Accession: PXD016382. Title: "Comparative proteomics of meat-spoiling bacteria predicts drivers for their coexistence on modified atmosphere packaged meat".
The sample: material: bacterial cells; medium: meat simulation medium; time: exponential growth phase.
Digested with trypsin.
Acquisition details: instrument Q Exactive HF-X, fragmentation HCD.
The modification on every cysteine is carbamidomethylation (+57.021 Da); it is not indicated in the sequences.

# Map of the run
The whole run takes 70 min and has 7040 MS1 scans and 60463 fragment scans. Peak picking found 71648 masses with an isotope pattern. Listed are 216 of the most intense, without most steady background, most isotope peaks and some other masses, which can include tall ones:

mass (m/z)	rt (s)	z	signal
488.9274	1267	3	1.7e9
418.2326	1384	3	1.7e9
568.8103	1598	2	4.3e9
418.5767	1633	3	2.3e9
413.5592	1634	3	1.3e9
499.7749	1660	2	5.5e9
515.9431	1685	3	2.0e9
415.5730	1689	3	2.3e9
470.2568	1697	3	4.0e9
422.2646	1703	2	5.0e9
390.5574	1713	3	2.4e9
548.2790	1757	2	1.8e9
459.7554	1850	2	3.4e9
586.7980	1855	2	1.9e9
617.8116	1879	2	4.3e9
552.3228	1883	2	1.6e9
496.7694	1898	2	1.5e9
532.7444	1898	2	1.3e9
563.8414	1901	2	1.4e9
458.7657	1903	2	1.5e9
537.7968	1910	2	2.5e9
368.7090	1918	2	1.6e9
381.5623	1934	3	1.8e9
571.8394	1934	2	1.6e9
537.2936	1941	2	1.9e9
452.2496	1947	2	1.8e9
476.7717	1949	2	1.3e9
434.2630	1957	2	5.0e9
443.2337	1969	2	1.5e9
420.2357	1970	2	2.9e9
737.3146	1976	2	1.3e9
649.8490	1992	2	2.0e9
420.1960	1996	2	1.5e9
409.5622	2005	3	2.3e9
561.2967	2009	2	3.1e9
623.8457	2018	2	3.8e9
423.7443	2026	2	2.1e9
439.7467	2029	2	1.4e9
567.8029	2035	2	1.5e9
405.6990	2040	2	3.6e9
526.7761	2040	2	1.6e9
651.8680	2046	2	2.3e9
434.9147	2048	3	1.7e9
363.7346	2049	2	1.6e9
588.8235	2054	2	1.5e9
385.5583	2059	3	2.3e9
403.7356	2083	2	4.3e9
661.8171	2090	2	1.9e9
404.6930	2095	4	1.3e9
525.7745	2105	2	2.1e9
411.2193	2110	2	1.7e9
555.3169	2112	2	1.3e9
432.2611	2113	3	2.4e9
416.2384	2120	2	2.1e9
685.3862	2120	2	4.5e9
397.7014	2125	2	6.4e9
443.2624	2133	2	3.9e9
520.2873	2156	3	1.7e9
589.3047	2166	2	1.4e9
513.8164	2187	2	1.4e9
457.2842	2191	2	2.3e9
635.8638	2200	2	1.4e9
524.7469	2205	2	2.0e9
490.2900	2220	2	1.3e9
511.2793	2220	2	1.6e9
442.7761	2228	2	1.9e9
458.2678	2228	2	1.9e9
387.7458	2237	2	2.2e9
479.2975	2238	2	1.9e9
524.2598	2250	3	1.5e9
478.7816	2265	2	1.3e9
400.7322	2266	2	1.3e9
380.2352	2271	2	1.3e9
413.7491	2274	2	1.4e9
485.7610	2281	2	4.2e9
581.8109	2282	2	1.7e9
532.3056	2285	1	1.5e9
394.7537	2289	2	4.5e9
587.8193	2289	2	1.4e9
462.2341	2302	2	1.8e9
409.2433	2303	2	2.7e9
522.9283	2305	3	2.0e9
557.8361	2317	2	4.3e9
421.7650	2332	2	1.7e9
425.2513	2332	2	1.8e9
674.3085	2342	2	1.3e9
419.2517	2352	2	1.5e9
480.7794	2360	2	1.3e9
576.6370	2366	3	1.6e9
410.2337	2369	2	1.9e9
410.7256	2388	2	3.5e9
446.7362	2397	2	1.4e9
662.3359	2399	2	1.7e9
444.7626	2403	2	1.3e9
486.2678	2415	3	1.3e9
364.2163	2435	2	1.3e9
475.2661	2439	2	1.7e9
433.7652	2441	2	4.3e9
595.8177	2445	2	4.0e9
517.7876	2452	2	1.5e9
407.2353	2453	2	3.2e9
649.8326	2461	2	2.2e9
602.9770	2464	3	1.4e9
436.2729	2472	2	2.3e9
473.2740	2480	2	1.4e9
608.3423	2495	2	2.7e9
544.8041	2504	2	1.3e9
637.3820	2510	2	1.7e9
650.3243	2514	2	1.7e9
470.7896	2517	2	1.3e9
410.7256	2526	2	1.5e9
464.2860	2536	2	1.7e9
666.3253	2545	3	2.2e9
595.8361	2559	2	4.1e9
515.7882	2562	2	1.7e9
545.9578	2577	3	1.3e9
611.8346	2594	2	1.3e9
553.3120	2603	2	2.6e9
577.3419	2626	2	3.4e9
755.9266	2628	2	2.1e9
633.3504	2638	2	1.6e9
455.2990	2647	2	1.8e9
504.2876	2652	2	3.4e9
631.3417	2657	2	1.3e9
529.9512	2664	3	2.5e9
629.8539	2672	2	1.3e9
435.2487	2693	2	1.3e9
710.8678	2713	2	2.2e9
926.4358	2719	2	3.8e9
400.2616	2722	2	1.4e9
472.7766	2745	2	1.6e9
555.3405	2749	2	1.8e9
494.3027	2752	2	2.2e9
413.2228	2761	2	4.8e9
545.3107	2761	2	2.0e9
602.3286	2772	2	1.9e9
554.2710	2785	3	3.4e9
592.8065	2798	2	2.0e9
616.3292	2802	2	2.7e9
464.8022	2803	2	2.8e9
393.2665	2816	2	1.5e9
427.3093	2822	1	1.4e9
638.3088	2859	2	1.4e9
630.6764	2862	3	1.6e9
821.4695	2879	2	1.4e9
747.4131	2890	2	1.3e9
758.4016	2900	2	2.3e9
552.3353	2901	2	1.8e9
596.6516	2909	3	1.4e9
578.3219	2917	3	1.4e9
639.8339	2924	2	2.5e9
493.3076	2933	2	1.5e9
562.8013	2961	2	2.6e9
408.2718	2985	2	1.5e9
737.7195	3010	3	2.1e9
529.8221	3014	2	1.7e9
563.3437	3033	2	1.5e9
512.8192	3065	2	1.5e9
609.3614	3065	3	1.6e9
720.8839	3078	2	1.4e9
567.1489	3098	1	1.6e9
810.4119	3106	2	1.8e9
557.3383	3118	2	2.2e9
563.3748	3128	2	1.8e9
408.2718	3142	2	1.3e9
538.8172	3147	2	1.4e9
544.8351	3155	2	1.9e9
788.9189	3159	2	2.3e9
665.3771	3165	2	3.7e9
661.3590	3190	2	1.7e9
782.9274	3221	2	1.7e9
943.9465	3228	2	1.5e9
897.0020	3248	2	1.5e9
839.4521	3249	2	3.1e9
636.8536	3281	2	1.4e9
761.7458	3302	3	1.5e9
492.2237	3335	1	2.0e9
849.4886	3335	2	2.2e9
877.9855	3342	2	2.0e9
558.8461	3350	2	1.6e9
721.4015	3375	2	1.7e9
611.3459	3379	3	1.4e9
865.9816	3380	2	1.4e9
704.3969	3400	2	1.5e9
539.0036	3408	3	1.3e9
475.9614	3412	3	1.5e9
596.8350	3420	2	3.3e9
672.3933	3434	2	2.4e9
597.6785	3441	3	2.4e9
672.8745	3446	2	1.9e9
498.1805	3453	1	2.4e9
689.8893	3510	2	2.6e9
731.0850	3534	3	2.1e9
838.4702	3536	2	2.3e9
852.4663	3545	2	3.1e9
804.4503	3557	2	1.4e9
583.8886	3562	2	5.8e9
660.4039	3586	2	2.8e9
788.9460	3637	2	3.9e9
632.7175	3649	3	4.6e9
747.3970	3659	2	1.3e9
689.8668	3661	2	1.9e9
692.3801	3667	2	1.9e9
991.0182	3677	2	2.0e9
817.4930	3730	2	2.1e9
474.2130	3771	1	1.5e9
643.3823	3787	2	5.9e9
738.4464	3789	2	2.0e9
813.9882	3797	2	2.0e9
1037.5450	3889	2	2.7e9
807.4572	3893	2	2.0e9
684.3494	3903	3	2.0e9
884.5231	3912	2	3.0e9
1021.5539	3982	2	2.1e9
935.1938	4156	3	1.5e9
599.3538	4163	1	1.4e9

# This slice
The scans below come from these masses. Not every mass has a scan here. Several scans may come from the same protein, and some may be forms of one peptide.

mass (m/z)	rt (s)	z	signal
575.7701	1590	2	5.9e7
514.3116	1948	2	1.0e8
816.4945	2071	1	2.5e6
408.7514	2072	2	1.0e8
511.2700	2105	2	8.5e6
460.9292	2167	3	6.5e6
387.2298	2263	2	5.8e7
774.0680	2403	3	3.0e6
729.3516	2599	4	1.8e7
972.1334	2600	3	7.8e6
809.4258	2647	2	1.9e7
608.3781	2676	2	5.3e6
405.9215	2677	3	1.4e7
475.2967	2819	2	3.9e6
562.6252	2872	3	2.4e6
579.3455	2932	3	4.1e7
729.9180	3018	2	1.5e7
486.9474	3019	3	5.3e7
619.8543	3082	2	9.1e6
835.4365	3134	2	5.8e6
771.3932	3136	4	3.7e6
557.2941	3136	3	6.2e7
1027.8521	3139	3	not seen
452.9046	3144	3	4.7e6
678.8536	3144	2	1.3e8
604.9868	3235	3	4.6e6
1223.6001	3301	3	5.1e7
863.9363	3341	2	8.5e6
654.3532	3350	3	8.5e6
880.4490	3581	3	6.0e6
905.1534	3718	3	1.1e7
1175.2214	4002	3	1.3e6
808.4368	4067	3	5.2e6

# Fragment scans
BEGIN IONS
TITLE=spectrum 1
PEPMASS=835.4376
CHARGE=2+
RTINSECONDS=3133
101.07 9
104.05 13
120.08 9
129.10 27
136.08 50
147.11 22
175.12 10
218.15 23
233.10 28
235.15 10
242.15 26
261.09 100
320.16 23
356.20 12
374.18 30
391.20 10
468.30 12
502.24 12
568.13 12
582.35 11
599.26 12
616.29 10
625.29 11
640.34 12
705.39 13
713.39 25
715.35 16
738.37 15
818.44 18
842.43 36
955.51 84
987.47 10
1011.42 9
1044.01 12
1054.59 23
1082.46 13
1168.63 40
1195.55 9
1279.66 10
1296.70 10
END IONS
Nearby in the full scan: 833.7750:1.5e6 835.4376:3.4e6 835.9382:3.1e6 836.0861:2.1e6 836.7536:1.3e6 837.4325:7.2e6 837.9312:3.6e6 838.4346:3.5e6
Best match: MELQNVLEMNHIAK
How sure: 0.99
Ion assignments: [(261.09, "b2"), (955.51, "y8"), (1168.63, "y10"), (842.43, "y7"), (374.18, "b3"), (233.10, "a2"), (129.10, "y1-H2O"), (242.15, "internal-LQ"), (713.39, "y6"), (1054.59, "y9"), (218.15, "y2"), (147.11, "y1"), (715.35, "b6"), (705.39, "y12++"), (104.05, "immonium M"), (599.26, "b5-NH3"), (468.30, "y4"), (502.24, "b4"), (640.34, "y11-NH3++"), (582.35, "y5"), (1279.66, "y11-NH3"), (1296.70, "y11"), (616.29, "b5"), (101.07, "immonium Q")]

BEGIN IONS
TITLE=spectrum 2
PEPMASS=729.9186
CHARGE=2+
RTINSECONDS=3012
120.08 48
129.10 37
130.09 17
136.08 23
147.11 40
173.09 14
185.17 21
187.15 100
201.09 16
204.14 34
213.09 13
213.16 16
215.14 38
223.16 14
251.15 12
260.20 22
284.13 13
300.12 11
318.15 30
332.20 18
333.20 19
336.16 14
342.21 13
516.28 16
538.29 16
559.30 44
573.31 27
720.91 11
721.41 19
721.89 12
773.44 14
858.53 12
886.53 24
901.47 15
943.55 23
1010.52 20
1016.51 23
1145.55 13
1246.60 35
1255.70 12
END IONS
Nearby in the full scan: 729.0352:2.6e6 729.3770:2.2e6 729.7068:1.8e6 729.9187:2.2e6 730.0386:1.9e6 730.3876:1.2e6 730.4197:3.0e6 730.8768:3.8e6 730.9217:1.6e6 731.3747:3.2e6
Best match: RGEILGFLGPSGAGK
How sure: 0.90
Ion assignments: [(120.08, "immonium F"), (147.11, "y1"), (129.10, "y1-H2O"), (204.14, "y2"), (573.31, "y7"), (886.53, "b8"), (943.55, "b9"), (721.41, "precursor-NH3++"), (332.20, "y4"), (130.09, "y1-NH3"), (516.28, "y6"), (773.44, "b7"), (1255.70, "b13"), (858.53, "a8"), (720.91, "precursor-H2O++")]
Probable second peptide in the scan: TLTEDSYIYDLK, 2+, precursor 730.87. Ions: b2 215.14, y2 260.20, y4 538.29, y7 901.47, y8 1016.51, y9 1145.55, y10 1246.60

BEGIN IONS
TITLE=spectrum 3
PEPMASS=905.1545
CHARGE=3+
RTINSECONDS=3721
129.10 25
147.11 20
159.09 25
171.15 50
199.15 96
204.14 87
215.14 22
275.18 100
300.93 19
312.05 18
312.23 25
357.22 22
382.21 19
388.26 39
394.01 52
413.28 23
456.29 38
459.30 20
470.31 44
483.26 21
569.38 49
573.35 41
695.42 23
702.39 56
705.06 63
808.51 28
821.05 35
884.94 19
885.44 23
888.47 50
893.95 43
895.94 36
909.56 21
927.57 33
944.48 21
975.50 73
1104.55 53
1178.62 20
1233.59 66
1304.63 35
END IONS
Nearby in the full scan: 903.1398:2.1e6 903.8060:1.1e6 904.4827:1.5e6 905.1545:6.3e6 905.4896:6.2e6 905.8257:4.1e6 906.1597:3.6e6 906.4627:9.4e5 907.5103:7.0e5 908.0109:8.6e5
Best match: VVITGVGSITPLGNTAEESWENALAGK
How sure: 0.99
Ion assignments: [(275.18, "y3"), (199.15, "b2"), (204.14, "y2"), (975.50, "y9"), (1233.59, "y11"), (702.39, "y7"), (1104.55, "y10"), (171.15, "a2"), (888.47, "y8"), (569.38, "b6"), (470.31, "b5"), (893.95, "y17++"), (573.35, "y6"), (388.26, "y4"), (1304.63, "y12"), (927.57, "b10"), (808.51, "b9-H2O"), (159.09, "immonium W"), (312.23, "b3"), (129.10, "y1-H2O"), (413.28, "b4"), (885.44, "y17-NH3++"), (695.42, "b8-H2O"), (357.22, "internal-VGSI"), (215.14, "internal-IT"), (944.48, "y18++"), (909.56, "b10-H2O"), (483.26, "internal-PLGNT"), (459.30, "y5"), (147.11, "y1"), (382.21, "internal-PLGN"), (884.94, "y17-H2O++")]

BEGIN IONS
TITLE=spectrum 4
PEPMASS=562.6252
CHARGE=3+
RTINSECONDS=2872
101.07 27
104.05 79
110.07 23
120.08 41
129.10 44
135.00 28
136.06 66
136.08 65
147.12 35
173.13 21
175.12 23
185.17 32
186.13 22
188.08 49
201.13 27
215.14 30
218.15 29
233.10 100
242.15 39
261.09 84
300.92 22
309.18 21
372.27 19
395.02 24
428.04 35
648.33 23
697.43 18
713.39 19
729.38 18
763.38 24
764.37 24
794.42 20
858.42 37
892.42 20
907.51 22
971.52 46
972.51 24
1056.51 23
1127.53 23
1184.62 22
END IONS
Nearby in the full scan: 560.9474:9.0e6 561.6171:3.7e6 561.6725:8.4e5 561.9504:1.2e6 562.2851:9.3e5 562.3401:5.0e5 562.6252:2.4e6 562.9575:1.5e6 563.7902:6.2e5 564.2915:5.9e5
Compared with scan 1, this peptide measures about 15.99 Da heavier. The peaks in common include that scan's b2, y1 and y2. Moved by the same mass, divided by the ion's charge: that scan's y6 to 729.38, y7 to 858.42, y10 to 1184.62, y12++ to 713.39.
Best match: MELQNVLEM[Oxidation]NHIAK
How sure: 0.90
Ion assignments: [(233.10, "a2"), (261.09, "b2"), (104.05, "immonium M"), (129.10, "y1-H2O"), (858.42, "y7"), (147.12, "y1"), (218.15, "y2"), (201.13, "y2-NH3"), (101.07, "immonium Q"), (648.33, "y11-NH3++"), (110.07, "immonium H"), (907.51, "y8-CH4SO"), (1184.62, "y10"), (794.42, "y7-CH4SO"), (713.39, "y12++"), (729.38, "y6")]

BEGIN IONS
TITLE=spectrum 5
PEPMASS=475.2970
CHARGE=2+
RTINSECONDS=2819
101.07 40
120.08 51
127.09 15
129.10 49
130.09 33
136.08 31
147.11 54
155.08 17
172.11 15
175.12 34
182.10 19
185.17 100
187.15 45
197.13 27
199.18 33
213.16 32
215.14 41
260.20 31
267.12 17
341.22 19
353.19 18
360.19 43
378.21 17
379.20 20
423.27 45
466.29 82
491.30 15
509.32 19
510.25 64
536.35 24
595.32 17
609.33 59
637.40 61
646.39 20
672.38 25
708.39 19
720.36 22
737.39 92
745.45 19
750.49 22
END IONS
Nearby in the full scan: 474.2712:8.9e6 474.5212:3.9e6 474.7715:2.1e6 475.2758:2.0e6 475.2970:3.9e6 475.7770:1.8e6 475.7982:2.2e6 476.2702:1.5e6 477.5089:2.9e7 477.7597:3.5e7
Best match: QAITIYLK
How sure: 0.99
Ion assignments: [(466.29, "precursor-H2O++"), (637.40, "y5"), (147.11, "y1"), (129.10, "y1-H2O"), (423.27, "y3"), (101.07, "a1"), (130.09, "y1-NH3"), (136.08, "immonium Y"), (260.20, "y2"), (672.38, "b6-H2O"), (536.35, "y4"), (750.49, "y6"), (509.32, "b5-H2O"), (182.10, "b2-H2O"), (378.21, "internal-TIY"), (172.11, "a2")]

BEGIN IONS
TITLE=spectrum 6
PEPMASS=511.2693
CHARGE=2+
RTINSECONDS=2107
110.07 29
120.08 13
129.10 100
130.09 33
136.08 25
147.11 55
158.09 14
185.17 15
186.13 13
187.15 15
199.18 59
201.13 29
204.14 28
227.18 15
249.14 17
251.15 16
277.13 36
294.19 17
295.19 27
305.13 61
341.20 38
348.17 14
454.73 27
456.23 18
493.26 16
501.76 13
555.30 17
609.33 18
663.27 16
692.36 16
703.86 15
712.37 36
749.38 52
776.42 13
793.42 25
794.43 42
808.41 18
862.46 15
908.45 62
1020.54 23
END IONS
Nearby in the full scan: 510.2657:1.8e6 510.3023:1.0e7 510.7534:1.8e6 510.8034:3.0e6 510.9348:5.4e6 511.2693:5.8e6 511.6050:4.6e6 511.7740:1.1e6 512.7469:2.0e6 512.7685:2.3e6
Best match: LDTT[Dehydrated]EYAVK
How sure: 0.80
Other possibilities: LDT[Dehydrated]TEYAVK (0.05); something else (0.15)
Positional isomers that this scan does not fully resolve.
Ion assignments for the leading candidate: [(129.10, "y1-H2O"), (908.45, "y8"), (147.11, "y1"), (130.09, "y1-NH3"), (201.13, "a2"), (454.73, "y8++"), (793.42, "y7"), (136.08, "immonium Y"), (609.33, "y5"), (692.36, "y6")]

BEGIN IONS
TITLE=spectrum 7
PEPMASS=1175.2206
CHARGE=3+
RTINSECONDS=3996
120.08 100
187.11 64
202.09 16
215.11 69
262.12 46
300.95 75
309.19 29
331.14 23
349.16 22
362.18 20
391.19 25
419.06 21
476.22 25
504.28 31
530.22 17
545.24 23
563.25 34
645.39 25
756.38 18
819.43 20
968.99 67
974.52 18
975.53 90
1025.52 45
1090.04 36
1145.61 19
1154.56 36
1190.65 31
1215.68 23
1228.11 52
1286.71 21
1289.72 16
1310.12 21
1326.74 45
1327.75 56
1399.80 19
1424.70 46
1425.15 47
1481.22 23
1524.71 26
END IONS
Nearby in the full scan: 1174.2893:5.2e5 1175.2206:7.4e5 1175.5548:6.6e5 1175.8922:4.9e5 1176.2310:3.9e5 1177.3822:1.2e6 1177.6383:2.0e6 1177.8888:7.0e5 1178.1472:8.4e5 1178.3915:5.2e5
Best match: DVFNSLDDYFEEIGNEDMTVSKPNFIIEDK
How sure: 0.90
Ion assignments: [(120.08, "immonium F"), (975.53, "y8"), (215.11, "b2"), (968.99, "y17++"), (187.11, "a2"), (1228.11, "y21++"), (262.12, "internal-FN"), (1025.52, "y18++"), (1154.56, "y20++"), (1090.04, "y19++"), (563.25, "b5"), (1190.65, "y10"), (504.28, "y4"), (309.19, "y5++"), (1524.71, "y26++"), (476.22, "b4"), (391.19, "y3"), (1481.22, "y25++"), (331.14, "internal-FNS-H2O"), (545.24, "b5-H2O"), (349.16, "internal-FNS"), (362.18, "b3"), (202.09, "internal-NS"), (1289.72, "y11")]

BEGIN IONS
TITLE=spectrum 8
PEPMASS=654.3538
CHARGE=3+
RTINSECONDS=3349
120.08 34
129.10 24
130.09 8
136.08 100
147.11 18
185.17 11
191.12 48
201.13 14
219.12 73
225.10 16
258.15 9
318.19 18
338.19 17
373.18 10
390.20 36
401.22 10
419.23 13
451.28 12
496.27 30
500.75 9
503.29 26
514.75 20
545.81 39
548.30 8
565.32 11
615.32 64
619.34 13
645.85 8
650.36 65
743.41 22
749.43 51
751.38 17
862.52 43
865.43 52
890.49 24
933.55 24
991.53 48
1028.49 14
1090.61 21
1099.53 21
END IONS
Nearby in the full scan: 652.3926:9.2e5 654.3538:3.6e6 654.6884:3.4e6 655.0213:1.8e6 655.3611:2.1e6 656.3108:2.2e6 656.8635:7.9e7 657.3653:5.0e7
Best match: SHLLNGENYALVFLNEK
How sure: 0.99
Ion assignments: [(136.08, "immonium Y"), (650.36, "y5"), (865.43, "b8"), (749.43, "y6"), (862.52, "y7"), (390.20, "y3"), (120.08, "immonium F"), (503.29, "y4"), (933.55, "y8"), (129.10, "y1-H2O"), (1099.53, "b10"), (514.75, "b9++"), (147.11, "y1"), (751.38, "b7"), (338.19, "b3"), (225.10, "b2"), (1028.49, "b9"), (451.28, "b4"), (565.32, "b5"), (373.18, "y3-NH3"), (258.15, "y2-H2O"), (130.09, "y1-NH3")]

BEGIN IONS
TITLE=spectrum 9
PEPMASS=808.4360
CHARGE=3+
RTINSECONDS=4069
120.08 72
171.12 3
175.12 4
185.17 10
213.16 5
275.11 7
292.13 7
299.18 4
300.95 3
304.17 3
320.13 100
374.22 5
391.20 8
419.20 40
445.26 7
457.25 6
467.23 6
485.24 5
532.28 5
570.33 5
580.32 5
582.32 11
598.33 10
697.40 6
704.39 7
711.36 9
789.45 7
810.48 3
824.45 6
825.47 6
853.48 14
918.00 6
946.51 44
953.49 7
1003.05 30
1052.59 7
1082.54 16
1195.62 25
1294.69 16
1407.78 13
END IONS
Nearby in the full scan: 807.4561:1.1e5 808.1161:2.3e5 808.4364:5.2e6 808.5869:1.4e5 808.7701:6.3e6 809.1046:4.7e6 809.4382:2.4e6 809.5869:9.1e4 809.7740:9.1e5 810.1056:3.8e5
Best match: DGFVIGEGAGILVIEELEHAQAR
How sure: 0.99
Ion assignments: [(320.13, "b3"), (120.08, "immonium F"), (946.51, "y18++"), (419.20, "b4"), (1003.05, "y19++"), (1195.62, "y10"), (1082.54, "y9"), (1294.69, "y11"), (853.48, "y16++"), (1407.78, "y12"), (582.32, "y5"), (185.17, "internal-VI-CO"), (711.36, "y6"), (391.20, "a4"), (445.26, "y4"), (704.39, "y12++"), (953.49, "y8"), (789.45, "y14++"), (292.13, "a3"), (1052.59, "y20++"), (918.00, "y17++"), (824.45, "y7"), (213.16, "internal-VI"), (374.22, "y3"), (532.28, "b5"), (175.12, "y1"), (299.18, "internal-GAGI"), (171.12, "internal-IG"), (304.17, "internal-GFV")]

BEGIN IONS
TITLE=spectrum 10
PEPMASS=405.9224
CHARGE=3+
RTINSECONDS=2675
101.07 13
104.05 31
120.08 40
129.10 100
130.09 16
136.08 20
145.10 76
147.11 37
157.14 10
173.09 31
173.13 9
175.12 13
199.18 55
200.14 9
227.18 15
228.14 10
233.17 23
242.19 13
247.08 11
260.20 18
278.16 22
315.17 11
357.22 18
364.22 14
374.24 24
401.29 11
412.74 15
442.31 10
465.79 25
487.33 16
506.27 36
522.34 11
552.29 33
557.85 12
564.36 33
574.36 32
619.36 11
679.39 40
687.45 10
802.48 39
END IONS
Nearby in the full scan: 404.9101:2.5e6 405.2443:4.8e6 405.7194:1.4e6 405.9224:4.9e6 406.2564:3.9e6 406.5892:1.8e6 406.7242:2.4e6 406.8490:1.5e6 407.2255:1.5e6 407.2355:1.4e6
Best match: TALKDISINIK
How sure: 0.99
Ion assignments: [(129.10, "y1-H2O"), (145.10, "a2"), (802.48, "y7"), (147.11, "y1"), (574.36, "y5"), (173.09, "b2"), (465.79, "y8++"), (374.24, "y3"), (357.22, "y3-NH3"), (260.20, "y2"), (487.33, "y4"), (130.09, "y1-NH3"), (242.19, "y2-H2O"), (557.85, "y10++"), (315.17, "internal-SIN"), (522.34, "y9++"), (687.45, "y6")]

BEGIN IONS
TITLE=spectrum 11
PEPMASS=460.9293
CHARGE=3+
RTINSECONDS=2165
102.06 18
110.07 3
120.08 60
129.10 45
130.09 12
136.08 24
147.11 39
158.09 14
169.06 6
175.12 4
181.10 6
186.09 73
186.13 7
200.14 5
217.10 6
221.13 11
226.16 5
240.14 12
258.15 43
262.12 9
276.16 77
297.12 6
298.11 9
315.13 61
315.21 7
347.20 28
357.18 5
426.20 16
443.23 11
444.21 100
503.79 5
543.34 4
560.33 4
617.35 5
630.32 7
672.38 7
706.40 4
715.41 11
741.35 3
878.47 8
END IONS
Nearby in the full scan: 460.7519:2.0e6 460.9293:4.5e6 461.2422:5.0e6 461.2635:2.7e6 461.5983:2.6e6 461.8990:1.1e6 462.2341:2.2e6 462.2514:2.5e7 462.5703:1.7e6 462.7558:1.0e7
Best match: FNIKYPDKVEK
How sure: 0.99
Ion assignments: [(276.16, "y2"), (120.08, "immonium F"), (129.10, "y1-H2O"), (258.15, "y2-H2O"), (147.11, "y1"), (136.08, "immonium Y"), (102.06, "immonium E"), (130.09, "y1-NH3"), (715.41, "y6"), (262.12, "b2"), (878.47, "y7"), (617.35, "y10++"), (503.79, "y8++"), (560.33, "y9++")]

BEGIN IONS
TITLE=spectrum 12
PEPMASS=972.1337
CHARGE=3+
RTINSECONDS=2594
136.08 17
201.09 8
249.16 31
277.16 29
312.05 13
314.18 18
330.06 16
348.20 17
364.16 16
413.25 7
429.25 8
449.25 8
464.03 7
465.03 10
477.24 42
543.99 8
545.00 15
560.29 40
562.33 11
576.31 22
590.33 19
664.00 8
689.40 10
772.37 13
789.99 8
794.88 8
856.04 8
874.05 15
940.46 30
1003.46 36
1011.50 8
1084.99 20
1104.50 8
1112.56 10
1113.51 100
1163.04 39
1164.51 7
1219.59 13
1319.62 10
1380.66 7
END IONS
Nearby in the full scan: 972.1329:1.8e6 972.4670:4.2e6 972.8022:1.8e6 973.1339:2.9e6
Best match: IYAELVGYGSTGDAHHMTAPAPN[Deamidated]GEGAAR
How sure: 0.90
Ion assignments: [(1113.51, "y23++"), (477.24, "b4"), (560.29, "y6"), (1163.04, "y24++"), (1003.46, "y21++"), (249.16, "a2"), (940.46, "y10"), (277.16, "b2"), (1084.99, "y22++"), (590.33, "b5"), (314.18, "internal-AEL"), (348.20, "b3"), (136.08, "immonium Y"), (364.16, "internal-YAE"), (1219.59, "y25++"), (772.37, "y8"), (562.33, "a5"), (689.40, "b6"), (1319.62, "y27++"), (1011.50, "y11"), (449.25, "a4"), (794.88, "y16++"), (201.09, "internal-AE"), (1104.50, "y23-H2O++"), (1380.66, "y14"), (413.25, "internal-AELV")]

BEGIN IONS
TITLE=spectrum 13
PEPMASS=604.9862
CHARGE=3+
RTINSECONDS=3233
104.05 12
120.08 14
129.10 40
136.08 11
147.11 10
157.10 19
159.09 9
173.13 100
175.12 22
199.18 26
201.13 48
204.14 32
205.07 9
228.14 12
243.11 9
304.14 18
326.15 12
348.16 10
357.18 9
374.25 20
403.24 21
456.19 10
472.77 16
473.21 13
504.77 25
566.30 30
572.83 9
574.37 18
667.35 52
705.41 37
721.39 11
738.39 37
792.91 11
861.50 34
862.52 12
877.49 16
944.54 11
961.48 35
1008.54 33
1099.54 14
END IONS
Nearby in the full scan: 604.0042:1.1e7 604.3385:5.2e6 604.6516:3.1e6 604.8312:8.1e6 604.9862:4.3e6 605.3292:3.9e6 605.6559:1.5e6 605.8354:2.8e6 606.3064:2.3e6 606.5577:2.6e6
Best match: VGAEVKDFDIATYIDR as its M+1 isotope
How sure: 0.99
Ion assignments: [(667.35, "y5"), (129.10, "a2"), (738.39, "y6"), (961.48, "b9"), (566.30, "y4"), (175.12, "y1"), (403.24, "y3"), (157.10, "b2"), (120.08, "immonium F"), (228.14, "b3"), (136.08, "immonium Y"), (792.91, "y13++"), (357.18, "b4")]

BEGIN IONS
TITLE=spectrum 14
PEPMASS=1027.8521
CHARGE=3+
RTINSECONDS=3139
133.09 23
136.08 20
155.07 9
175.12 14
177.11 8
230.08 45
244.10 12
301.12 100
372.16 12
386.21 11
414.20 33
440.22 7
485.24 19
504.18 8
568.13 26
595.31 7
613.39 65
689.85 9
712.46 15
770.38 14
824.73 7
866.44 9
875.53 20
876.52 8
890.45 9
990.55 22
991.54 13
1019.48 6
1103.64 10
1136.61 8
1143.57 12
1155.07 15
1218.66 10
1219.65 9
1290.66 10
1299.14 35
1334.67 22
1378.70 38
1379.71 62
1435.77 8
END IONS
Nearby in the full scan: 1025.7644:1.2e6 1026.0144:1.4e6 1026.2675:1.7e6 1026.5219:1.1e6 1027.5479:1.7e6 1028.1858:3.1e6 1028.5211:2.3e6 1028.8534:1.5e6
Best match: DNAIAPTIHLNEADEVCDLDYVPNVKR
How sure: 0.99
Ion assignments: [(301.12, "b3"), (613.39, "y5"), (1379.71, "y11 M+1"), (230.08, "b2"), (1378.70, "y11"), (1299.14, "y22++"), (414.20, "b4"), (990.55, "y8"), (1334.67, "y23++"), (136.08, "immonium Y"), (875.53, "y7"), (485.24, "b5"), (712.46, "y6"), (175.12, "y1"), (244.10, "internal-NE"), (1143.57, "y19++"), (386.21, "a4"), (1218.66, "y10"), (1290.66, "y22-NH3++"), (1103.64, "y9"), (689.85, "y11++"), (504.18, "internal-DEVC")]

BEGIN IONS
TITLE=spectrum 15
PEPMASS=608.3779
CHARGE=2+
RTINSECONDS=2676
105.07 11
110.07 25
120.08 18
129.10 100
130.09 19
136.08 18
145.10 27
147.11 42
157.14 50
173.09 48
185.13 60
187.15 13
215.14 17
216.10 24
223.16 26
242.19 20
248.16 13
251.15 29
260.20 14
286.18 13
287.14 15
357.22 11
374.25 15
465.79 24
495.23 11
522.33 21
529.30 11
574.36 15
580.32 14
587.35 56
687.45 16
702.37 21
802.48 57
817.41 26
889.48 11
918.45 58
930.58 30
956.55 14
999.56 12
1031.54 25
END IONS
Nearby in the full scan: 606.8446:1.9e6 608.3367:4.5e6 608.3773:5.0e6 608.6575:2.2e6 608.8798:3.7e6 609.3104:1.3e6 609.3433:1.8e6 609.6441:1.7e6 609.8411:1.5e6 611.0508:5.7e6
The same neutral mass as scan 10, at another charge and at about the same time. The peaks in common include scan 10's y1, y2, y3, y5, y6, y7, y8++ and y9++.
Best match: TALKDISINIK
How sure: 0.99
Ion assignments: [(129.10, "y1-H2O"), (802.48, "y7"), (173.09, "b2"), (147.11, "y1"), (930.58, "y8"), (145.10, "a2"), (465.79, "y8++"), (522.33, "y9++"), (242.19, "y2-H2O"), (130.09, "y1-NH3"), (687.45, "y6"), (574.36, "y5"), (374.25, "y3"), (260.20, "y2"), (956.55, "b9"), (286.18, "b3"), (357.22, "y3-NH3"), (529.30, "b5")]
Probable second peptide in the scan: LAITDDPIETK, 2+, precursor 608.34. Ions: b2 185.13, y2 248.16, y5 587.35, y7 817.41, y8 918.45, y9 1031.54

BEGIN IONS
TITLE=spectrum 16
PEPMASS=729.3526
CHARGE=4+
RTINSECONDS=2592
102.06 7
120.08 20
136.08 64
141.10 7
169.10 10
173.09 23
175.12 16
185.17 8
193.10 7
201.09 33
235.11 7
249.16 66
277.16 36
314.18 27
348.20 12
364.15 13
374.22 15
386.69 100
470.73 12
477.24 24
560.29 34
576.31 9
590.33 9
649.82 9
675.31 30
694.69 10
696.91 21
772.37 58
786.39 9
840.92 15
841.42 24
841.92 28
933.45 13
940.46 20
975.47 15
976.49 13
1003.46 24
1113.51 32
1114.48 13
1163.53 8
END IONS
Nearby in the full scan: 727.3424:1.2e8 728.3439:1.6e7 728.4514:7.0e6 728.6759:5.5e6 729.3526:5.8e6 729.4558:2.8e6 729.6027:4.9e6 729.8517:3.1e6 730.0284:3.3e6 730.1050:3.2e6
Same neutral mass as scan 12, at another charge and at about the same time. Recurring here: scan 12's b3, b4, b5, y6, y8, y10, y21++ and y23++.
Best match: IYAELVGYGSTGDAHHMTAPAPN[Deamidated]GEGAAR
How sure: 0.90
Ion assignments: [(386.69, "y8++"), (249.16, "a2"), (136.08, "immonium Y"), (772.37, "y8"), (277.16, "b2"), (560.29, "y6"), (201.09, "internal-AE"), (1113.51, "y23++"), (675.31, "y7"), (314.18, "internal-AEL"), (477.24, "b4"), (1003.46, "y21++"), (173.09, "internal-TA"), (940.46, "y10"), (175.12, "y1"), (374.22, "y4"), (364.15, "internal-YAE"), (470.73, "y10++"), (348.20, "b3"), (169.10, "internal-AP"), (590.33, "b5"), (141.10, "internal-AP-CO"), (102.06, "immonium E"), (235.11, "internal-YA")]

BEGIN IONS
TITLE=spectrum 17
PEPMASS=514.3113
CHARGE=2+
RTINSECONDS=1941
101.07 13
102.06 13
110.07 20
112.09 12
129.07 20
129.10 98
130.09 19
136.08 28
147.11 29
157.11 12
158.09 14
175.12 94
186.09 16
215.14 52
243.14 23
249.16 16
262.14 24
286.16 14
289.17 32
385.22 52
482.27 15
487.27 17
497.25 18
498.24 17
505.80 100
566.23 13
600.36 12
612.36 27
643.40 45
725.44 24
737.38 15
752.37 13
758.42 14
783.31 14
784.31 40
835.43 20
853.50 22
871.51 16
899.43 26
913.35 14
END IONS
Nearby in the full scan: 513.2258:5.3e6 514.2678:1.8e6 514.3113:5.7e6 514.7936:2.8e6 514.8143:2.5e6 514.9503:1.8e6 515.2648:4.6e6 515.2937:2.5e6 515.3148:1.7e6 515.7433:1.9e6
Best match: RIDQVLQR
How sure: 0.99
Ion assignments: [(505.80, "precursor-NH3++"), (175.12, "y1"), (385.22, "b3"), (643.40, "y5"), (612.36, "b5"), (725.44, "b6"), (853.50, "b7"), (871.51, "y7"), (758.42, "y6"), (286.16, "y2-NH3"), (158.09, "y1-NH3"), (101.07, "immonium Q"), (157.11, "y1-H2O"), (112.09, "immonium R-NH3")]

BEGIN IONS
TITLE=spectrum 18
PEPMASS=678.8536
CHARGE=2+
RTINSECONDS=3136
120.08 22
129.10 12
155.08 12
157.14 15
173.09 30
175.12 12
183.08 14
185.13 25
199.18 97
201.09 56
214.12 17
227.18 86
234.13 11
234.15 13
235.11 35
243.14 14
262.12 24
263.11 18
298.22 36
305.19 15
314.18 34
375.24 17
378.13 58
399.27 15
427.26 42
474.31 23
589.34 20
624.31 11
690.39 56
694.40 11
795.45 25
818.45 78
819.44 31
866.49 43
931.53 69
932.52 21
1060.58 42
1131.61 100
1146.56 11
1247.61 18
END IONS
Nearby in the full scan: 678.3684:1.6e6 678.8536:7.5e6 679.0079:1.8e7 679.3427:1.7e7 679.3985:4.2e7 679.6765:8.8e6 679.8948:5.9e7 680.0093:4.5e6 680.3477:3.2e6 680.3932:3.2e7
Best match: DFDIATYIDRK
How sure: 0.99
Ion assignments: [(378.13, "b3"), (866.49, "y7"), (235.11, "a2"), (795.45, "y6"), (120.08, "immonium F"), (263.11, "b2"), (129.10, "y1-H2O"), (694.40, "y5")]

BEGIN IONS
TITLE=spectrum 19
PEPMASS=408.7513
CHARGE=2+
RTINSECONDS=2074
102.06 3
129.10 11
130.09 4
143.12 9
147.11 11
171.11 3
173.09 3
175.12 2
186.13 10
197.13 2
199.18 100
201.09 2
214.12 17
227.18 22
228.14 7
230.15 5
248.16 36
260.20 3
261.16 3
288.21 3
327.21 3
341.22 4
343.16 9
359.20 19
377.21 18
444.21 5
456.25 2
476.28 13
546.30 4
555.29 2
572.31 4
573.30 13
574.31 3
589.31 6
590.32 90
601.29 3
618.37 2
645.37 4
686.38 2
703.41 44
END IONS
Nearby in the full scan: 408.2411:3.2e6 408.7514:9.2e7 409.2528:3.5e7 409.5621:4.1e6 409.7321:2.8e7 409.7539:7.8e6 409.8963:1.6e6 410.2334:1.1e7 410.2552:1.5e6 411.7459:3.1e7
Best match: LLNVETK
How sure: 0.95
Ion assignments: [(199.18, "a2"), (590.32, "y5"), (703.41, "y6"), (248.16, "y2"), (227.18, "b2"), (359.20, "y3-H2O"), (377.21, "y3"), (214.12, "internal-NV"), (476.28, "y4"), (573.30, "y5-NH3"), (147.11, "y1"), (129.10, "y1-H2O"), (186.13, "internal-NV-CO"), (343.16, "internal-NVE"), (228.14, "internal-LN"), (230.15, "y2-H2O"), (444.21, "internal-NVET"), (341.22, "b3"), (572.31, "y5-H2O"), (130.09, "y1-NH3"), (327.21, "internal-LNV"), (102.06, "immonium E"), (456.25, "internal-LNVE"), (686.38, "y6-NH3")]

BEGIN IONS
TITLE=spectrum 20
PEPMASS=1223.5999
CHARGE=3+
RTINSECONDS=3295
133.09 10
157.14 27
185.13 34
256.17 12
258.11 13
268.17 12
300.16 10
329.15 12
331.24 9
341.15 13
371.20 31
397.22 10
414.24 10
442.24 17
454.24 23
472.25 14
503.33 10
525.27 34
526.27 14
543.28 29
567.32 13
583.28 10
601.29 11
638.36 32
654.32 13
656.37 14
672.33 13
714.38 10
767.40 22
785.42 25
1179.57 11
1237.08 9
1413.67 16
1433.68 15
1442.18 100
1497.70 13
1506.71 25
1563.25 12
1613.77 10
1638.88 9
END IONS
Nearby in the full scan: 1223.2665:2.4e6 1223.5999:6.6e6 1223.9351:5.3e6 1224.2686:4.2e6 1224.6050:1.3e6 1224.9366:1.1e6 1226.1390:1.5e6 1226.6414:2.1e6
Best match: ALADATLEPEAIDYINAHGTSTPYNDEYETAAIK as its M+1 isotope
How sure: 0.90
Ion assignments: [(1442.18, "y26++"), (525.27, "b6-H2O"), (185.13, "b2"), (638.36, "b7-H2O"), (371.20, "b4"), (543.28, "b6"), (157.14, "a2"), (785.42, "b8"), (1506.71, "y27++"), (454.24, "y8-NH3++"), (767.40, "b8-H2O"), (442.24, "b5"), (1413.67, "y12"), (1433.68, "y26-NH3++"), (656.37, "b7"), (258.11, "internal-ADA"), (1497.70, "y13-NH3"), (1563.25, "y28++"), (256.17, "b3"), (1179.57, "y21++"), (503.33, "y5"), (300.16, "internal-LAD"), (1613.77, "y29++"), (414.24, "a5"), (1237.08, "y22++"), (331.24, "y3")]

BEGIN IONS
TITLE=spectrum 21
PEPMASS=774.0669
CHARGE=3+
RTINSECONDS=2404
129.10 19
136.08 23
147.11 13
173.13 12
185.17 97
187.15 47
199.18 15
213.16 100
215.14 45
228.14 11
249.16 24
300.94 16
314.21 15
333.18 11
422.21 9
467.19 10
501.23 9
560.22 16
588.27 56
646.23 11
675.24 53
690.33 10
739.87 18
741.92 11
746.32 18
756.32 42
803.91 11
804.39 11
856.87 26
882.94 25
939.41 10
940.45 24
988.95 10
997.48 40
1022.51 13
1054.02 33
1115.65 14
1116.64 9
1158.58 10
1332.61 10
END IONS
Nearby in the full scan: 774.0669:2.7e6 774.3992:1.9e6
Best match: VLLNDGTQVELQNTKEDM[Oxidation]QK as its M+1 isotope
How sure: 0.90
Ion assignments: [(213.16, "b2"), (185.17, "a2"), (997.48, "y17++"), (1054.02, "y18++"), (882.94, "y15++"), (940.45, "y16++"), (129.10, "y1-H2O"), (739.87, "y12++"), (147.11, "y1"), (228.14, "internal-LN"), (803.91, "y13++"), (988.95, "y17-NH3++"), (690.33, "y11++")]

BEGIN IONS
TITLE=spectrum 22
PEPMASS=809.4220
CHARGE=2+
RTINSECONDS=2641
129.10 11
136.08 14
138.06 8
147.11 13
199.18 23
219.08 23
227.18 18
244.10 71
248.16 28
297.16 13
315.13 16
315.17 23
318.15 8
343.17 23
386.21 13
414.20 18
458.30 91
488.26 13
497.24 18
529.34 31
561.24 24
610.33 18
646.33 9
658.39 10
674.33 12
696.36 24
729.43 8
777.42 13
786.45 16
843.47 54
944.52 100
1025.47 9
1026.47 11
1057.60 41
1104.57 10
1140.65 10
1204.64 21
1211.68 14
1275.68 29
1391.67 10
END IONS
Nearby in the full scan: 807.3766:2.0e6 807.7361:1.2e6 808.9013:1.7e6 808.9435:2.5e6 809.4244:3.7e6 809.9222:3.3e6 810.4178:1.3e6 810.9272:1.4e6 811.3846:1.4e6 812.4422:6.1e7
Best match: GDAVAM[Oxidation]ITGGAEAPITK
How sure: 0.99
Ion assignments: [(944.52, "y10"), (458.30, "y4"), (244.10, "b3"), (843.47, "y9"), (1057.60, "y11"), (529.34, "y5"), (1275.68, "y13"), (248.16, "y2"), (561.24, "b6"), (343.17, "b4"), (219.08, "internal-AM[Oxidation]"), (315.17, "a4"), (1204.64, "y12"), (497.24, "b6-CH4SO"), (414.20, "b5"), (610.33, "b7-CH4SO"), (315.13, "internal-GGAE"), (786.45, "y8"), (1211.68, "y13-CH4SO"), (777.42, "precursor-CH4SO++"), (386.21, "a5"), (147.11, "y1"), (674.33, "b7"), (129.10, "y1-H2O"), (1140.65, "y12-CH4SO"), (658.39, "y6"), (646.33, "a7"), (318.15, "internal-VAM[Oxidation]"), (729.43, "y7")]

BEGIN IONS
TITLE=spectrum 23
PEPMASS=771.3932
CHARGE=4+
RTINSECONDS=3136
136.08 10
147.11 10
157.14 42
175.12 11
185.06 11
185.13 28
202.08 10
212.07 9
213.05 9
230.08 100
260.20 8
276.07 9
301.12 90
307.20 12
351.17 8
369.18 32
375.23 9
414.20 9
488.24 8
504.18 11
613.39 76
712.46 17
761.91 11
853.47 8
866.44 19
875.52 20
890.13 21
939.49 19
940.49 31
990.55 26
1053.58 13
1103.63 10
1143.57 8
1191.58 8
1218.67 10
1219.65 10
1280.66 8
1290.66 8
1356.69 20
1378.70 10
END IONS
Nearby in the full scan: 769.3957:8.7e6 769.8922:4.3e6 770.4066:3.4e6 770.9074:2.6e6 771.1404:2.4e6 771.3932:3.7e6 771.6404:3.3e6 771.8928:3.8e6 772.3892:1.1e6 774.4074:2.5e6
Best match: DNAIAPTIHLNEADEVCDLDYVPNVKR as its M+1 isotope
How sure: 0.85
Other possibilities: something else (0.15)
Ion assignments: [(230.08, "b2"), (301.12, "b3"), (613.39, "y5"), (157.14, "internal-AI-CO"), (185.13, "internal-AI"), (990.55, "y8"), (890.13, "y23+++"), (875.52, "y7"), (866.44, "y22+++"), (712.46, "y6"), (307.20, "y5++"), (504.18, "internal-DEVC"), (175.12, "y1"), (202.08, "a2"), (1218.67, "y10"), (136.08, "immonium Y"), (1378.70, "y11"), (1103.63, "y9"), (414.20, "b4"), (212.07, "b2-H2O"), (213.05, "b2-NH3"), (276.07, "internal-CD"), (1143.57, "y19++"), (1191.58, "y20-NH3++")]

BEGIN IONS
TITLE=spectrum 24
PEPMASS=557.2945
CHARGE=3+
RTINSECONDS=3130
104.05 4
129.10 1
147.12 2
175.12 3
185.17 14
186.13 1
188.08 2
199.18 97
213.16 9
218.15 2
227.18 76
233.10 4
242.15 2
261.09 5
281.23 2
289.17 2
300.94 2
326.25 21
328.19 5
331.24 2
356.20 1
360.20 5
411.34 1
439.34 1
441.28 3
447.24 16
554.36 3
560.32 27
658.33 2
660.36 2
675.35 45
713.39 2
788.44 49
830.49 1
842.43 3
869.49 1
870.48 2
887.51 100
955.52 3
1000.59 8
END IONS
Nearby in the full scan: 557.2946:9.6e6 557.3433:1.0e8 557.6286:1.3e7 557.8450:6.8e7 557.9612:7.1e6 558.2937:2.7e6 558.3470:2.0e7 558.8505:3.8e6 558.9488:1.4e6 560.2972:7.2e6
Same neutral mass as scan 1, at another charge and at about the same time. Shared peaks include scan 1's b2, y1, y2, y6, y7 and y8.
Best match: MELQNVLEMNHIAK
How sure: 0.90
Ion assignments: [(261.09, "b2"), (233.10, "a2"), (104.05, "immonium M"), (955.52, "y8"), (842.43, "y7"), (713.39, "y6"), (218.15, "y2"), (147.12, "y1"), (331.24, "y3"), (129.10, "y1-H2O")]
Probable second peptide in the scan: IIVLDLSANR, 2+, precursor 557.34. Ions: y1 175.12, b2 227.18, y2 289.17, b3 326.25, y3 360.20, b4 439.34, y4 447.24, b5 554.36, y5 560.32, y6 675.35, y7 788.44, y8 887.51, y9 1000.59

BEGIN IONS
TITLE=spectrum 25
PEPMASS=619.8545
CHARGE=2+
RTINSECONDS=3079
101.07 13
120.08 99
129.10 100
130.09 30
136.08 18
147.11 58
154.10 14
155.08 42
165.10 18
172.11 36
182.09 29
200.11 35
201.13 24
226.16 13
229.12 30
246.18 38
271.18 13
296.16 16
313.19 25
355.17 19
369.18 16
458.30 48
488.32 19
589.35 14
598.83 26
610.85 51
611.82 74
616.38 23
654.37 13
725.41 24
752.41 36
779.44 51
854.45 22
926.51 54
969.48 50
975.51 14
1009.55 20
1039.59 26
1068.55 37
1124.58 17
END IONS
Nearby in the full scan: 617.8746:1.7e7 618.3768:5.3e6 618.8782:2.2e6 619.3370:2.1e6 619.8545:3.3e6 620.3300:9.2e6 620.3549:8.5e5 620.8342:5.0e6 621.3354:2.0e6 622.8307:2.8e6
Best match: QAIFYQIEVK
How sure: 0.99
Ion assignments: [(129.10, "y1-H2O"), (120.08, "immonium F"), (147.11, "y1"), (926.51, "y7"), (779.44, "y6"), (610.85, "precursor-H2O++"), (246.18, "y2"), (172.11, "a2"), (200.11, "b2"), (229.12, "internal-EV"), (130.09, "y1-NH3"), (182.09, "b2-H2O"), (1039.59, "y8"), (313.19, "b3"), (201.13, "internal-EV-CO"), (616.38, "y5"), (488.32, "y4"), (136.08, "immonium Y"), (296.16, "b3-NH3"), (975.51, "b8-H2O"), (101.07, "a1")]

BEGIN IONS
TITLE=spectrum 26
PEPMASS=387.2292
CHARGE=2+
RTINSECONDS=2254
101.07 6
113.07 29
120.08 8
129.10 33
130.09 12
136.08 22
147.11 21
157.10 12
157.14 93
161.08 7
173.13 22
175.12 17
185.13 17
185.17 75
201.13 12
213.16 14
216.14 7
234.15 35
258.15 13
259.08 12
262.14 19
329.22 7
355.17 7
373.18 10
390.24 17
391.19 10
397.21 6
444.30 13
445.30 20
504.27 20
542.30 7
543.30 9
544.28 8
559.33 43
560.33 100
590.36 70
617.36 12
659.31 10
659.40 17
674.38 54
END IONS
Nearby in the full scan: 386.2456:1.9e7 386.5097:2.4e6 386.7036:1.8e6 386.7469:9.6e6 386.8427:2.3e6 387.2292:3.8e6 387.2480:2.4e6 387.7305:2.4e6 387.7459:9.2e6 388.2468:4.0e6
Best match: VGLLEDK
How sure: 0.99
Ion assignments: [(674.38, "y6"), (129.10, "a2"), (147.11, "y1"), (504.27, "y4"), (262.14, "y2"), (130.09, "y1-NH3"), (157.10, "b2"), (617.36, "y5"), (373.18, "y3-H2O"), (391.19, "y3")]

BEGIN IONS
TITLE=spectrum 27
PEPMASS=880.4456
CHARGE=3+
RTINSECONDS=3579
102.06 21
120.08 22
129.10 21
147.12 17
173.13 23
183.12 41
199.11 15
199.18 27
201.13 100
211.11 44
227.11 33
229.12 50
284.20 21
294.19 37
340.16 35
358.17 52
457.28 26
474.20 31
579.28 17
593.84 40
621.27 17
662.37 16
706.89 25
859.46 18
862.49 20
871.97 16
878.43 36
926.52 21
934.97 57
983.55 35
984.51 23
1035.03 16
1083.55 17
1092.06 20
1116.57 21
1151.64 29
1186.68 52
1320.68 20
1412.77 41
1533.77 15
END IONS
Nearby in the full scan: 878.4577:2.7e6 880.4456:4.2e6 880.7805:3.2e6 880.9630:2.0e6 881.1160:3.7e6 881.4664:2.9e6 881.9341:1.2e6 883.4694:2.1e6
Best match: EVEVNTVLSNSFGFGGHNACLIFK
How sure: 0.90
Ion assignments: [(201.13, "a2"), (934.97, "y17++"), (358.17, "b3"), (229.12, "b2"), (211.11, "b2-H2O"), (294.19, "y2"), (878.43, "y16++"), (340.16, "b3-H2O"), (984.51, "y18++"), (120.08, "immonium F"), (129.10, "y1-H2O"), (102.06, "a1"), (1116.57, "y10"), (1092.06, "y20++"), (1320.68, "y12"), (1083.55, "y20-NH3++"), (147.12, "y1"), (1035.03, "y19++")]

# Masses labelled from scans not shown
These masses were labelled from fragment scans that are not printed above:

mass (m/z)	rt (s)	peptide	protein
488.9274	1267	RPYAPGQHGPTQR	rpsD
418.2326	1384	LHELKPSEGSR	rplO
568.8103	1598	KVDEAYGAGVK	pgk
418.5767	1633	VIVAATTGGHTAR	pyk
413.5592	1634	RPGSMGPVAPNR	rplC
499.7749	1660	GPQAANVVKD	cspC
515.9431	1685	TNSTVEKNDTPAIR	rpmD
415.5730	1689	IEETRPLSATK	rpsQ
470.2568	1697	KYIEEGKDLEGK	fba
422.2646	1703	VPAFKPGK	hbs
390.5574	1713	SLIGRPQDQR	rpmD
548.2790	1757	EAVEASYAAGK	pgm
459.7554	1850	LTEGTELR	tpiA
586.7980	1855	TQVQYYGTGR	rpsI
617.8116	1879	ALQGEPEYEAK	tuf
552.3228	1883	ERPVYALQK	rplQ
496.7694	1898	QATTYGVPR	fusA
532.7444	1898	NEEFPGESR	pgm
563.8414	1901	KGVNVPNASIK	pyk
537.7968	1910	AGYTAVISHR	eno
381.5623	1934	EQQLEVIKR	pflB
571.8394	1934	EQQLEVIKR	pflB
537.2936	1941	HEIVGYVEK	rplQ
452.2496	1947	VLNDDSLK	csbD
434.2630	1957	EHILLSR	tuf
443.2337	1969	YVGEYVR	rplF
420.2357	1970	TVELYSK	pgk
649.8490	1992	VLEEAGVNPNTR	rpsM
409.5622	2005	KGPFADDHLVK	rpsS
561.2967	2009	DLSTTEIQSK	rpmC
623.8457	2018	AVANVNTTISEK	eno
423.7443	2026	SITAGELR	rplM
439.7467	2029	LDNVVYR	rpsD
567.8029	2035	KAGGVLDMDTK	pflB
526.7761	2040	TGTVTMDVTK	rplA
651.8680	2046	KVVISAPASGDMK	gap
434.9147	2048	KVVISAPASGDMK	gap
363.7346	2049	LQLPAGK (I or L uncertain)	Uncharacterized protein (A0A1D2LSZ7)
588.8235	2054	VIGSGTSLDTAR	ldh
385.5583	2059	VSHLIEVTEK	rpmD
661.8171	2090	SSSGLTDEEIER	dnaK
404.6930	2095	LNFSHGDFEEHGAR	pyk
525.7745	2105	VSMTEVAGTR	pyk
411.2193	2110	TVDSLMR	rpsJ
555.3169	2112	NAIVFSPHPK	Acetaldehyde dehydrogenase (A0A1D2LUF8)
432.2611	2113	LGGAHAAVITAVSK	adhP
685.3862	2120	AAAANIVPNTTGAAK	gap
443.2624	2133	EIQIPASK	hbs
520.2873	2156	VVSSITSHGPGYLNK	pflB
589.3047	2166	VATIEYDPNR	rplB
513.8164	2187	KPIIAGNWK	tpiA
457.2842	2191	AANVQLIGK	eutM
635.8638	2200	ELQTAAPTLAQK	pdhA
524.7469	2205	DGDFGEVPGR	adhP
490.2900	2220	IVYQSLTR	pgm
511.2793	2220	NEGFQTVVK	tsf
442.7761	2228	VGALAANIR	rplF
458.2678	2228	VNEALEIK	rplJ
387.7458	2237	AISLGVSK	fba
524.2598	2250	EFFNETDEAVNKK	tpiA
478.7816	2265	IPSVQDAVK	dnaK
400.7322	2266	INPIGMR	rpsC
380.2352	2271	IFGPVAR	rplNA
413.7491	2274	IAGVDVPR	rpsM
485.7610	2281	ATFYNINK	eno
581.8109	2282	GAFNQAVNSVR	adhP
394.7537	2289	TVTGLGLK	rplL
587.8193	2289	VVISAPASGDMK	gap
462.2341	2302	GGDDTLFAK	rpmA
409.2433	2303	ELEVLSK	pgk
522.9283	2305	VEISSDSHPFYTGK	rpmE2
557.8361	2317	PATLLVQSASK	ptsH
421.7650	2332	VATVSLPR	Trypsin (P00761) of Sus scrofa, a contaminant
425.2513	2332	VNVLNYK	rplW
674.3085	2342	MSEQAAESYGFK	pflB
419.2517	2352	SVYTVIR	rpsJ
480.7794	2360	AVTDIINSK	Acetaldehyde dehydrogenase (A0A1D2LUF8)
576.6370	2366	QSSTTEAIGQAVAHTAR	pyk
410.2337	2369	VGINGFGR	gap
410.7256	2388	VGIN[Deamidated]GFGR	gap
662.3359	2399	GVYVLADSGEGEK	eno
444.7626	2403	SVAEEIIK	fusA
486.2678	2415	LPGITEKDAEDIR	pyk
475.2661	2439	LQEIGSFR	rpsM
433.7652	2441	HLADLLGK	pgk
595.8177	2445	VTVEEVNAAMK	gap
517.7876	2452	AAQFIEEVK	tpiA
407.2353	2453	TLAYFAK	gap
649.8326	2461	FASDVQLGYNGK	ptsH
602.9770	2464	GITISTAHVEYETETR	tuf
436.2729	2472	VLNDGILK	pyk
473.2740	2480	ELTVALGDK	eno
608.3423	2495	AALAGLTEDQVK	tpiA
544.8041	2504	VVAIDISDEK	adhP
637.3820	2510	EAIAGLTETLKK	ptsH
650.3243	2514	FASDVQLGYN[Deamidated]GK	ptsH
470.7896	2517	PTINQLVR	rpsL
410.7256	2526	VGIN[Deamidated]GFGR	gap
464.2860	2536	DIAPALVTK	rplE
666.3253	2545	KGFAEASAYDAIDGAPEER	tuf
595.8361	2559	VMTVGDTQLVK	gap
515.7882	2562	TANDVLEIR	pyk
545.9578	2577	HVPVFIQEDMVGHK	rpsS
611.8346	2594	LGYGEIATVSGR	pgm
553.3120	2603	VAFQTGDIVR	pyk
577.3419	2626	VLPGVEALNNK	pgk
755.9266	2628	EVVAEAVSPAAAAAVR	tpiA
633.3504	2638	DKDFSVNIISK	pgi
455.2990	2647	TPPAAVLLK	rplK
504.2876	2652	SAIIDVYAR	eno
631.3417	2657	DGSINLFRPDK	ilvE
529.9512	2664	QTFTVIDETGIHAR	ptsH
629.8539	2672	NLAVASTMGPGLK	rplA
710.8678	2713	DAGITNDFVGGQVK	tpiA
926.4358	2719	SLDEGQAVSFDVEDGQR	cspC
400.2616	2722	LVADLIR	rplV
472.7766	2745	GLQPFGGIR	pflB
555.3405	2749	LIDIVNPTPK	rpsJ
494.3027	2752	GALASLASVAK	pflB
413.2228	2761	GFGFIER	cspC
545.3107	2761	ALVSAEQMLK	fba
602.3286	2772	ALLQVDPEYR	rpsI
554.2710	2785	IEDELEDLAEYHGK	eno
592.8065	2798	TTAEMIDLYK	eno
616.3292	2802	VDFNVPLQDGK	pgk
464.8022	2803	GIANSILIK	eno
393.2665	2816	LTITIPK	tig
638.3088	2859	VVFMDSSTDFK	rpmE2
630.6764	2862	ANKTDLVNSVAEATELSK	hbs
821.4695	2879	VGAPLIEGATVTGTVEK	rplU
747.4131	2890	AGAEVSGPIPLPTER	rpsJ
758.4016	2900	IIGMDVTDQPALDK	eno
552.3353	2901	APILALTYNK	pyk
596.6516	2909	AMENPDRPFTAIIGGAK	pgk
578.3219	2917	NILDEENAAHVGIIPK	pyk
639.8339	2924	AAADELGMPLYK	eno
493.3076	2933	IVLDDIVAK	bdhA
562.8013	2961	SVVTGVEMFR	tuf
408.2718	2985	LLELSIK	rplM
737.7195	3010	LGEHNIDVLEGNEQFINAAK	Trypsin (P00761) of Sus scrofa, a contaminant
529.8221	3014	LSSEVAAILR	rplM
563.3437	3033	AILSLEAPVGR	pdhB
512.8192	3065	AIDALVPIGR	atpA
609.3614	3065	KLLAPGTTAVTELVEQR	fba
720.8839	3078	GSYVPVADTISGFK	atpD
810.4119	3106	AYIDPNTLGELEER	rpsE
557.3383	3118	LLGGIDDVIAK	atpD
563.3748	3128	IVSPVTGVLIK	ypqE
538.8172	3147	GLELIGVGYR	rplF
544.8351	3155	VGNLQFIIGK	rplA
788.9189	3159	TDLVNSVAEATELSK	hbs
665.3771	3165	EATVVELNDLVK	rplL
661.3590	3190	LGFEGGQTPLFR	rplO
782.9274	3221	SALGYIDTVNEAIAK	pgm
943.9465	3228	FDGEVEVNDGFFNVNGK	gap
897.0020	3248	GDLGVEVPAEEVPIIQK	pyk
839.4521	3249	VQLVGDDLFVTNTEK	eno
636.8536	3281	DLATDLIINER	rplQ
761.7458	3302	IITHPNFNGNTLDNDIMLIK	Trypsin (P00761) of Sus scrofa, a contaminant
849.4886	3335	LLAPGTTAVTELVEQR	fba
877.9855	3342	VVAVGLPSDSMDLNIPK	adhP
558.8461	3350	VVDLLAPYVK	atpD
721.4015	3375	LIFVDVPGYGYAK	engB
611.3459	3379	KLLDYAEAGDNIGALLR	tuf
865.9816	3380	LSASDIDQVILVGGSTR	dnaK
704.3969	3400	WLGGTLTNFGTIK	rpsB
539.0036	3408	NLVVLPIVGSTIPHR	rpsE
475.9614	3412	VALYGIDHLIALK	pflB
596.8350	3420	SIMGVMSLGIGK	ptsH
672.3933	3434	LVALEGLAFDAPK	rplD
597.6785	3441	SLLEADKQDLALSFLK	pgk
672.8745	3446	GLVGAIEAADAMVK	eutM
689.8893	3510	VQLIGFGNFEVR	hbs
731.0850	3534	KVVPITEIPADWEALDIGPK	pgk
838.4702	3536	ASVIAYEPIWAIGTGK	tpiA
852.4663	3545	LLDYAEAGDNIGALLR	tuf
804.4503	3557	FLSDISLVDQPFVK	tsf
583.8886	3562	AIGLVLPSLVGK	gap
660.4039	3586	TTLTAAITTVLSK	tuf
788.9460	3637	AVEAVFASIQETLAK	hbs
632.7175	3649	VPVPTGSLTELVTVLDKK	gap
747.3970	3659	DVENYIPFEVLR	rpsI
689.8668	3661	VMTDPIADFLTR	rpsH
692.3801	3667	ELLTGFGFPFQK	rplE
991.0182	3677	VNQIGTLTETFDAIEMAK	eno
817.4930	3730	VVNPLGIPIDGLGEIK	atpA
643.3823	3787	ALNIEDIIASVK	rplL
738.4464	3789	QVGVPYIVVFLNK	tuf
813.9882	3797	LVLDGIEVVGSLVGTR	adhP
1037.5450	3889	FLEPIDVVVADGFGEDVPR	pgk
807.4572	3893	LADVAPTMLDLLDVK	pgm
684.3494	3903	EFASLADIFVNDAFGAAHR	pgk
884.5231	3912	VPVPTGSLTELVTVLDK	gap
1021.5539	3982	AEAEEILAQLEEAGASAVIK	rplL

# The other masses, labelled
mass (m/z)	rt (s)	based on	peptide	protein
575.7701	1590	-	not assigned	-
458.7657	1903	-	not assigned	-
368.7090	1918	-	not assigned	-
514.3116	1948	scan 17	RIDQVLQR	ABC transporter ATP-binding protein (A0A1D2LPR8)
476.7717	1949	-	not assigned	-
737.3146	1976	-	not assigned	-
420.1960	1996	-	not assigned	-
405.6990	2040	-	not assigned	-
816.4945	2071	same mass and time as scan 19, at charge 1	LLNVETK	ABC transporter ATP-binding protein (A0A1D2LPR8)
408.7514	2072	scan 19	LLNVETK	ABC transporter ATP-binding protein (A0A1D2LPR8)
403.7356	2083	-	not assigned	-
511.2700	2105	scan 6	LDTT[Dehydrated]EYAVK (site uncertain)	fabF
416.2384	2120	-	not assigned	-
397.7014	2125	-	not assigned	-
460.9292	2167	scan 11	FNIKYPDKVEK	Lipoprotein (A0A1D2LFS4)
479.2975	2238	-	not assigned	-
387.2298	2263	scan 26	VGLLEDK	ABC transporter ATP-binding protein (A0A1D2LPR8)
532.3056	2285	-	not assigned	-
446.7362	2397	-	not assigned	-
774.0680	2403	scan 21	VLLNDGTQVELQNTKEDM[Oxidation]QK as its M+1 isotope	ABC transporter ATP-binding protein (A0A1D2LPR8)
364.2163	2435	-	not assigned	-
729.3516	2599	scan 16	IYAELVGYGSTGDAHHMTAPAPN[Deamidated]GEGAAR	fabF
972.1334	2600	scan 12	IYAELVGYGSTGDAHHMTAPAPN[Deamidated]GEGAAR	fabF
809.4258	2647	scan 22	GDAVAM[Oxidation]ITGGAEAPITK	fabF
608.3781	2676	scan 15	TALKDISINIK	ABC transporter ATP-binding protein (A0A1D2LPR8)
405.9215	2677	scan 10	TALKDISINIK	ABC transporter ATP-binding protein (A0A1D2LPR8)
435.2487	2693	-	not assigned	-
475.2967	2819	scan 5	QAITIYLK	DNA-binding response regulator (A0A1D2K8N0)
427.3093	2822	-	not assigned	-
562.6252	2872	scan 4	MELQNVLEM[Oxidation]NHIAK	ABC transporter ATP-binding protein (A0A1D2LPR8)
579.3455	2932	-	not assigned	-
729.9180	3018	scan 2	RGEILGFLGPSGAGK	ABC transporter ATP-binding protein (A0A1D2LPR8)
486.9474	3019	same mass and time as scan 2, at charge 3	RGEILGFLGPSGAGK	ABC transporter ATP-binding protein (A0A1D2LPR8)
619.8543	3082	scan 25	QAIFYQIEVK	Lipoprotein (A0A1D2LFS4)
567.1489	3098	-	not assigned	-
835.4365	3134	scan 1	MELQNVLEMNHIAK	ABC transporter ATP-binding protein (A0A1D2LPR8)
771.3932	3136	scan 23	DNAIAPTIHLNEADEVCDLDYVPNVKR as its M+1 isotope	fabF
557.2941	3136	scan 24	MELQNVLEMNHIAK	ABC transporter ATP-binding protein (A0A1D2LPR8)
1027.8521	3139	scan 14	DNAIAPTIHLNEADEVCDLDYVPNVKR	fabF
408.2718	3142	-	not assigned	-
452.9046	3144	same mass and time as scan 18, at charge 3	DFDIATYIDRK	fabF
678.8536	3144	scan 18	DFDIATYIDRK	fabF
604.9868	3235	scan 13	VGAEVKDFDIATYIDR as its M+1 isotope	fabF
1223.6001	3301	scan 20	ALADATLEPEAIDYINAHGTSTPYNDEYETAAIK as its M+1 isotope	fabF
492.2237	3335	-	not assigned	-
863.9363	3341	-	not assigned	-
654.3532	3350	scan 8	SHLLNGENYALVFLNEK	Lipoprotein (A0A1D2LFS4)
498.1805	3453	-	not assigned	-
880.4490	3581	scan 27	EVEVNTVLSNSFGFGGHNACLIFK	fabF
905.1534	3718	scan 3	VVITGVGSITPLGNTAEESWENALAGK	fabF
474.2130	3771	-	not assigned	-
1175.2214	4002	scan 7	DVFNSLDDYFEEIGNEDMTVSKPNFIIEDK	Lipoprotein (A0A1D2LFS4)
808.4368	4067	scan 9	DGFVIGEGAGILVIEELEHAQAR	fabF
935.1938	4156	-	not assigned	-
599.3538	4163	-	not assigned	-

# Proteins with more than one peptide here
- Scans 1, 2, 4, 10, 15, 17, 19, 21, 24 and 26: 7 peptides of ABC transporter ATP-binding protein (BTBSAS_90116, A0A1D2LPR8). These scans cover residues 1-14, 20-45, 106-127 and 232-251 of its 284 residues.
- Scans 3, 6, 9, 12, 13, 14, 16, 18, 20, 22, 23 and 27: 10 peptides of 3-oxoacyl-[acyl-carrier-protein] synthase 2 (fabF, A0A1D2KUI8). These scans cover residues 5-31, 40-65, 180-196, 226-248, 252-280, 285-318 and 358-408 of its 412 residues.
- Scans 7, 8, 11 and 25: 4 peptides of Lipoprotein (CNY62_09965, A0A1D2LFS4). These scans cover residues 39-68, 74-84, 91-100 and 150-166 of its 182 residues.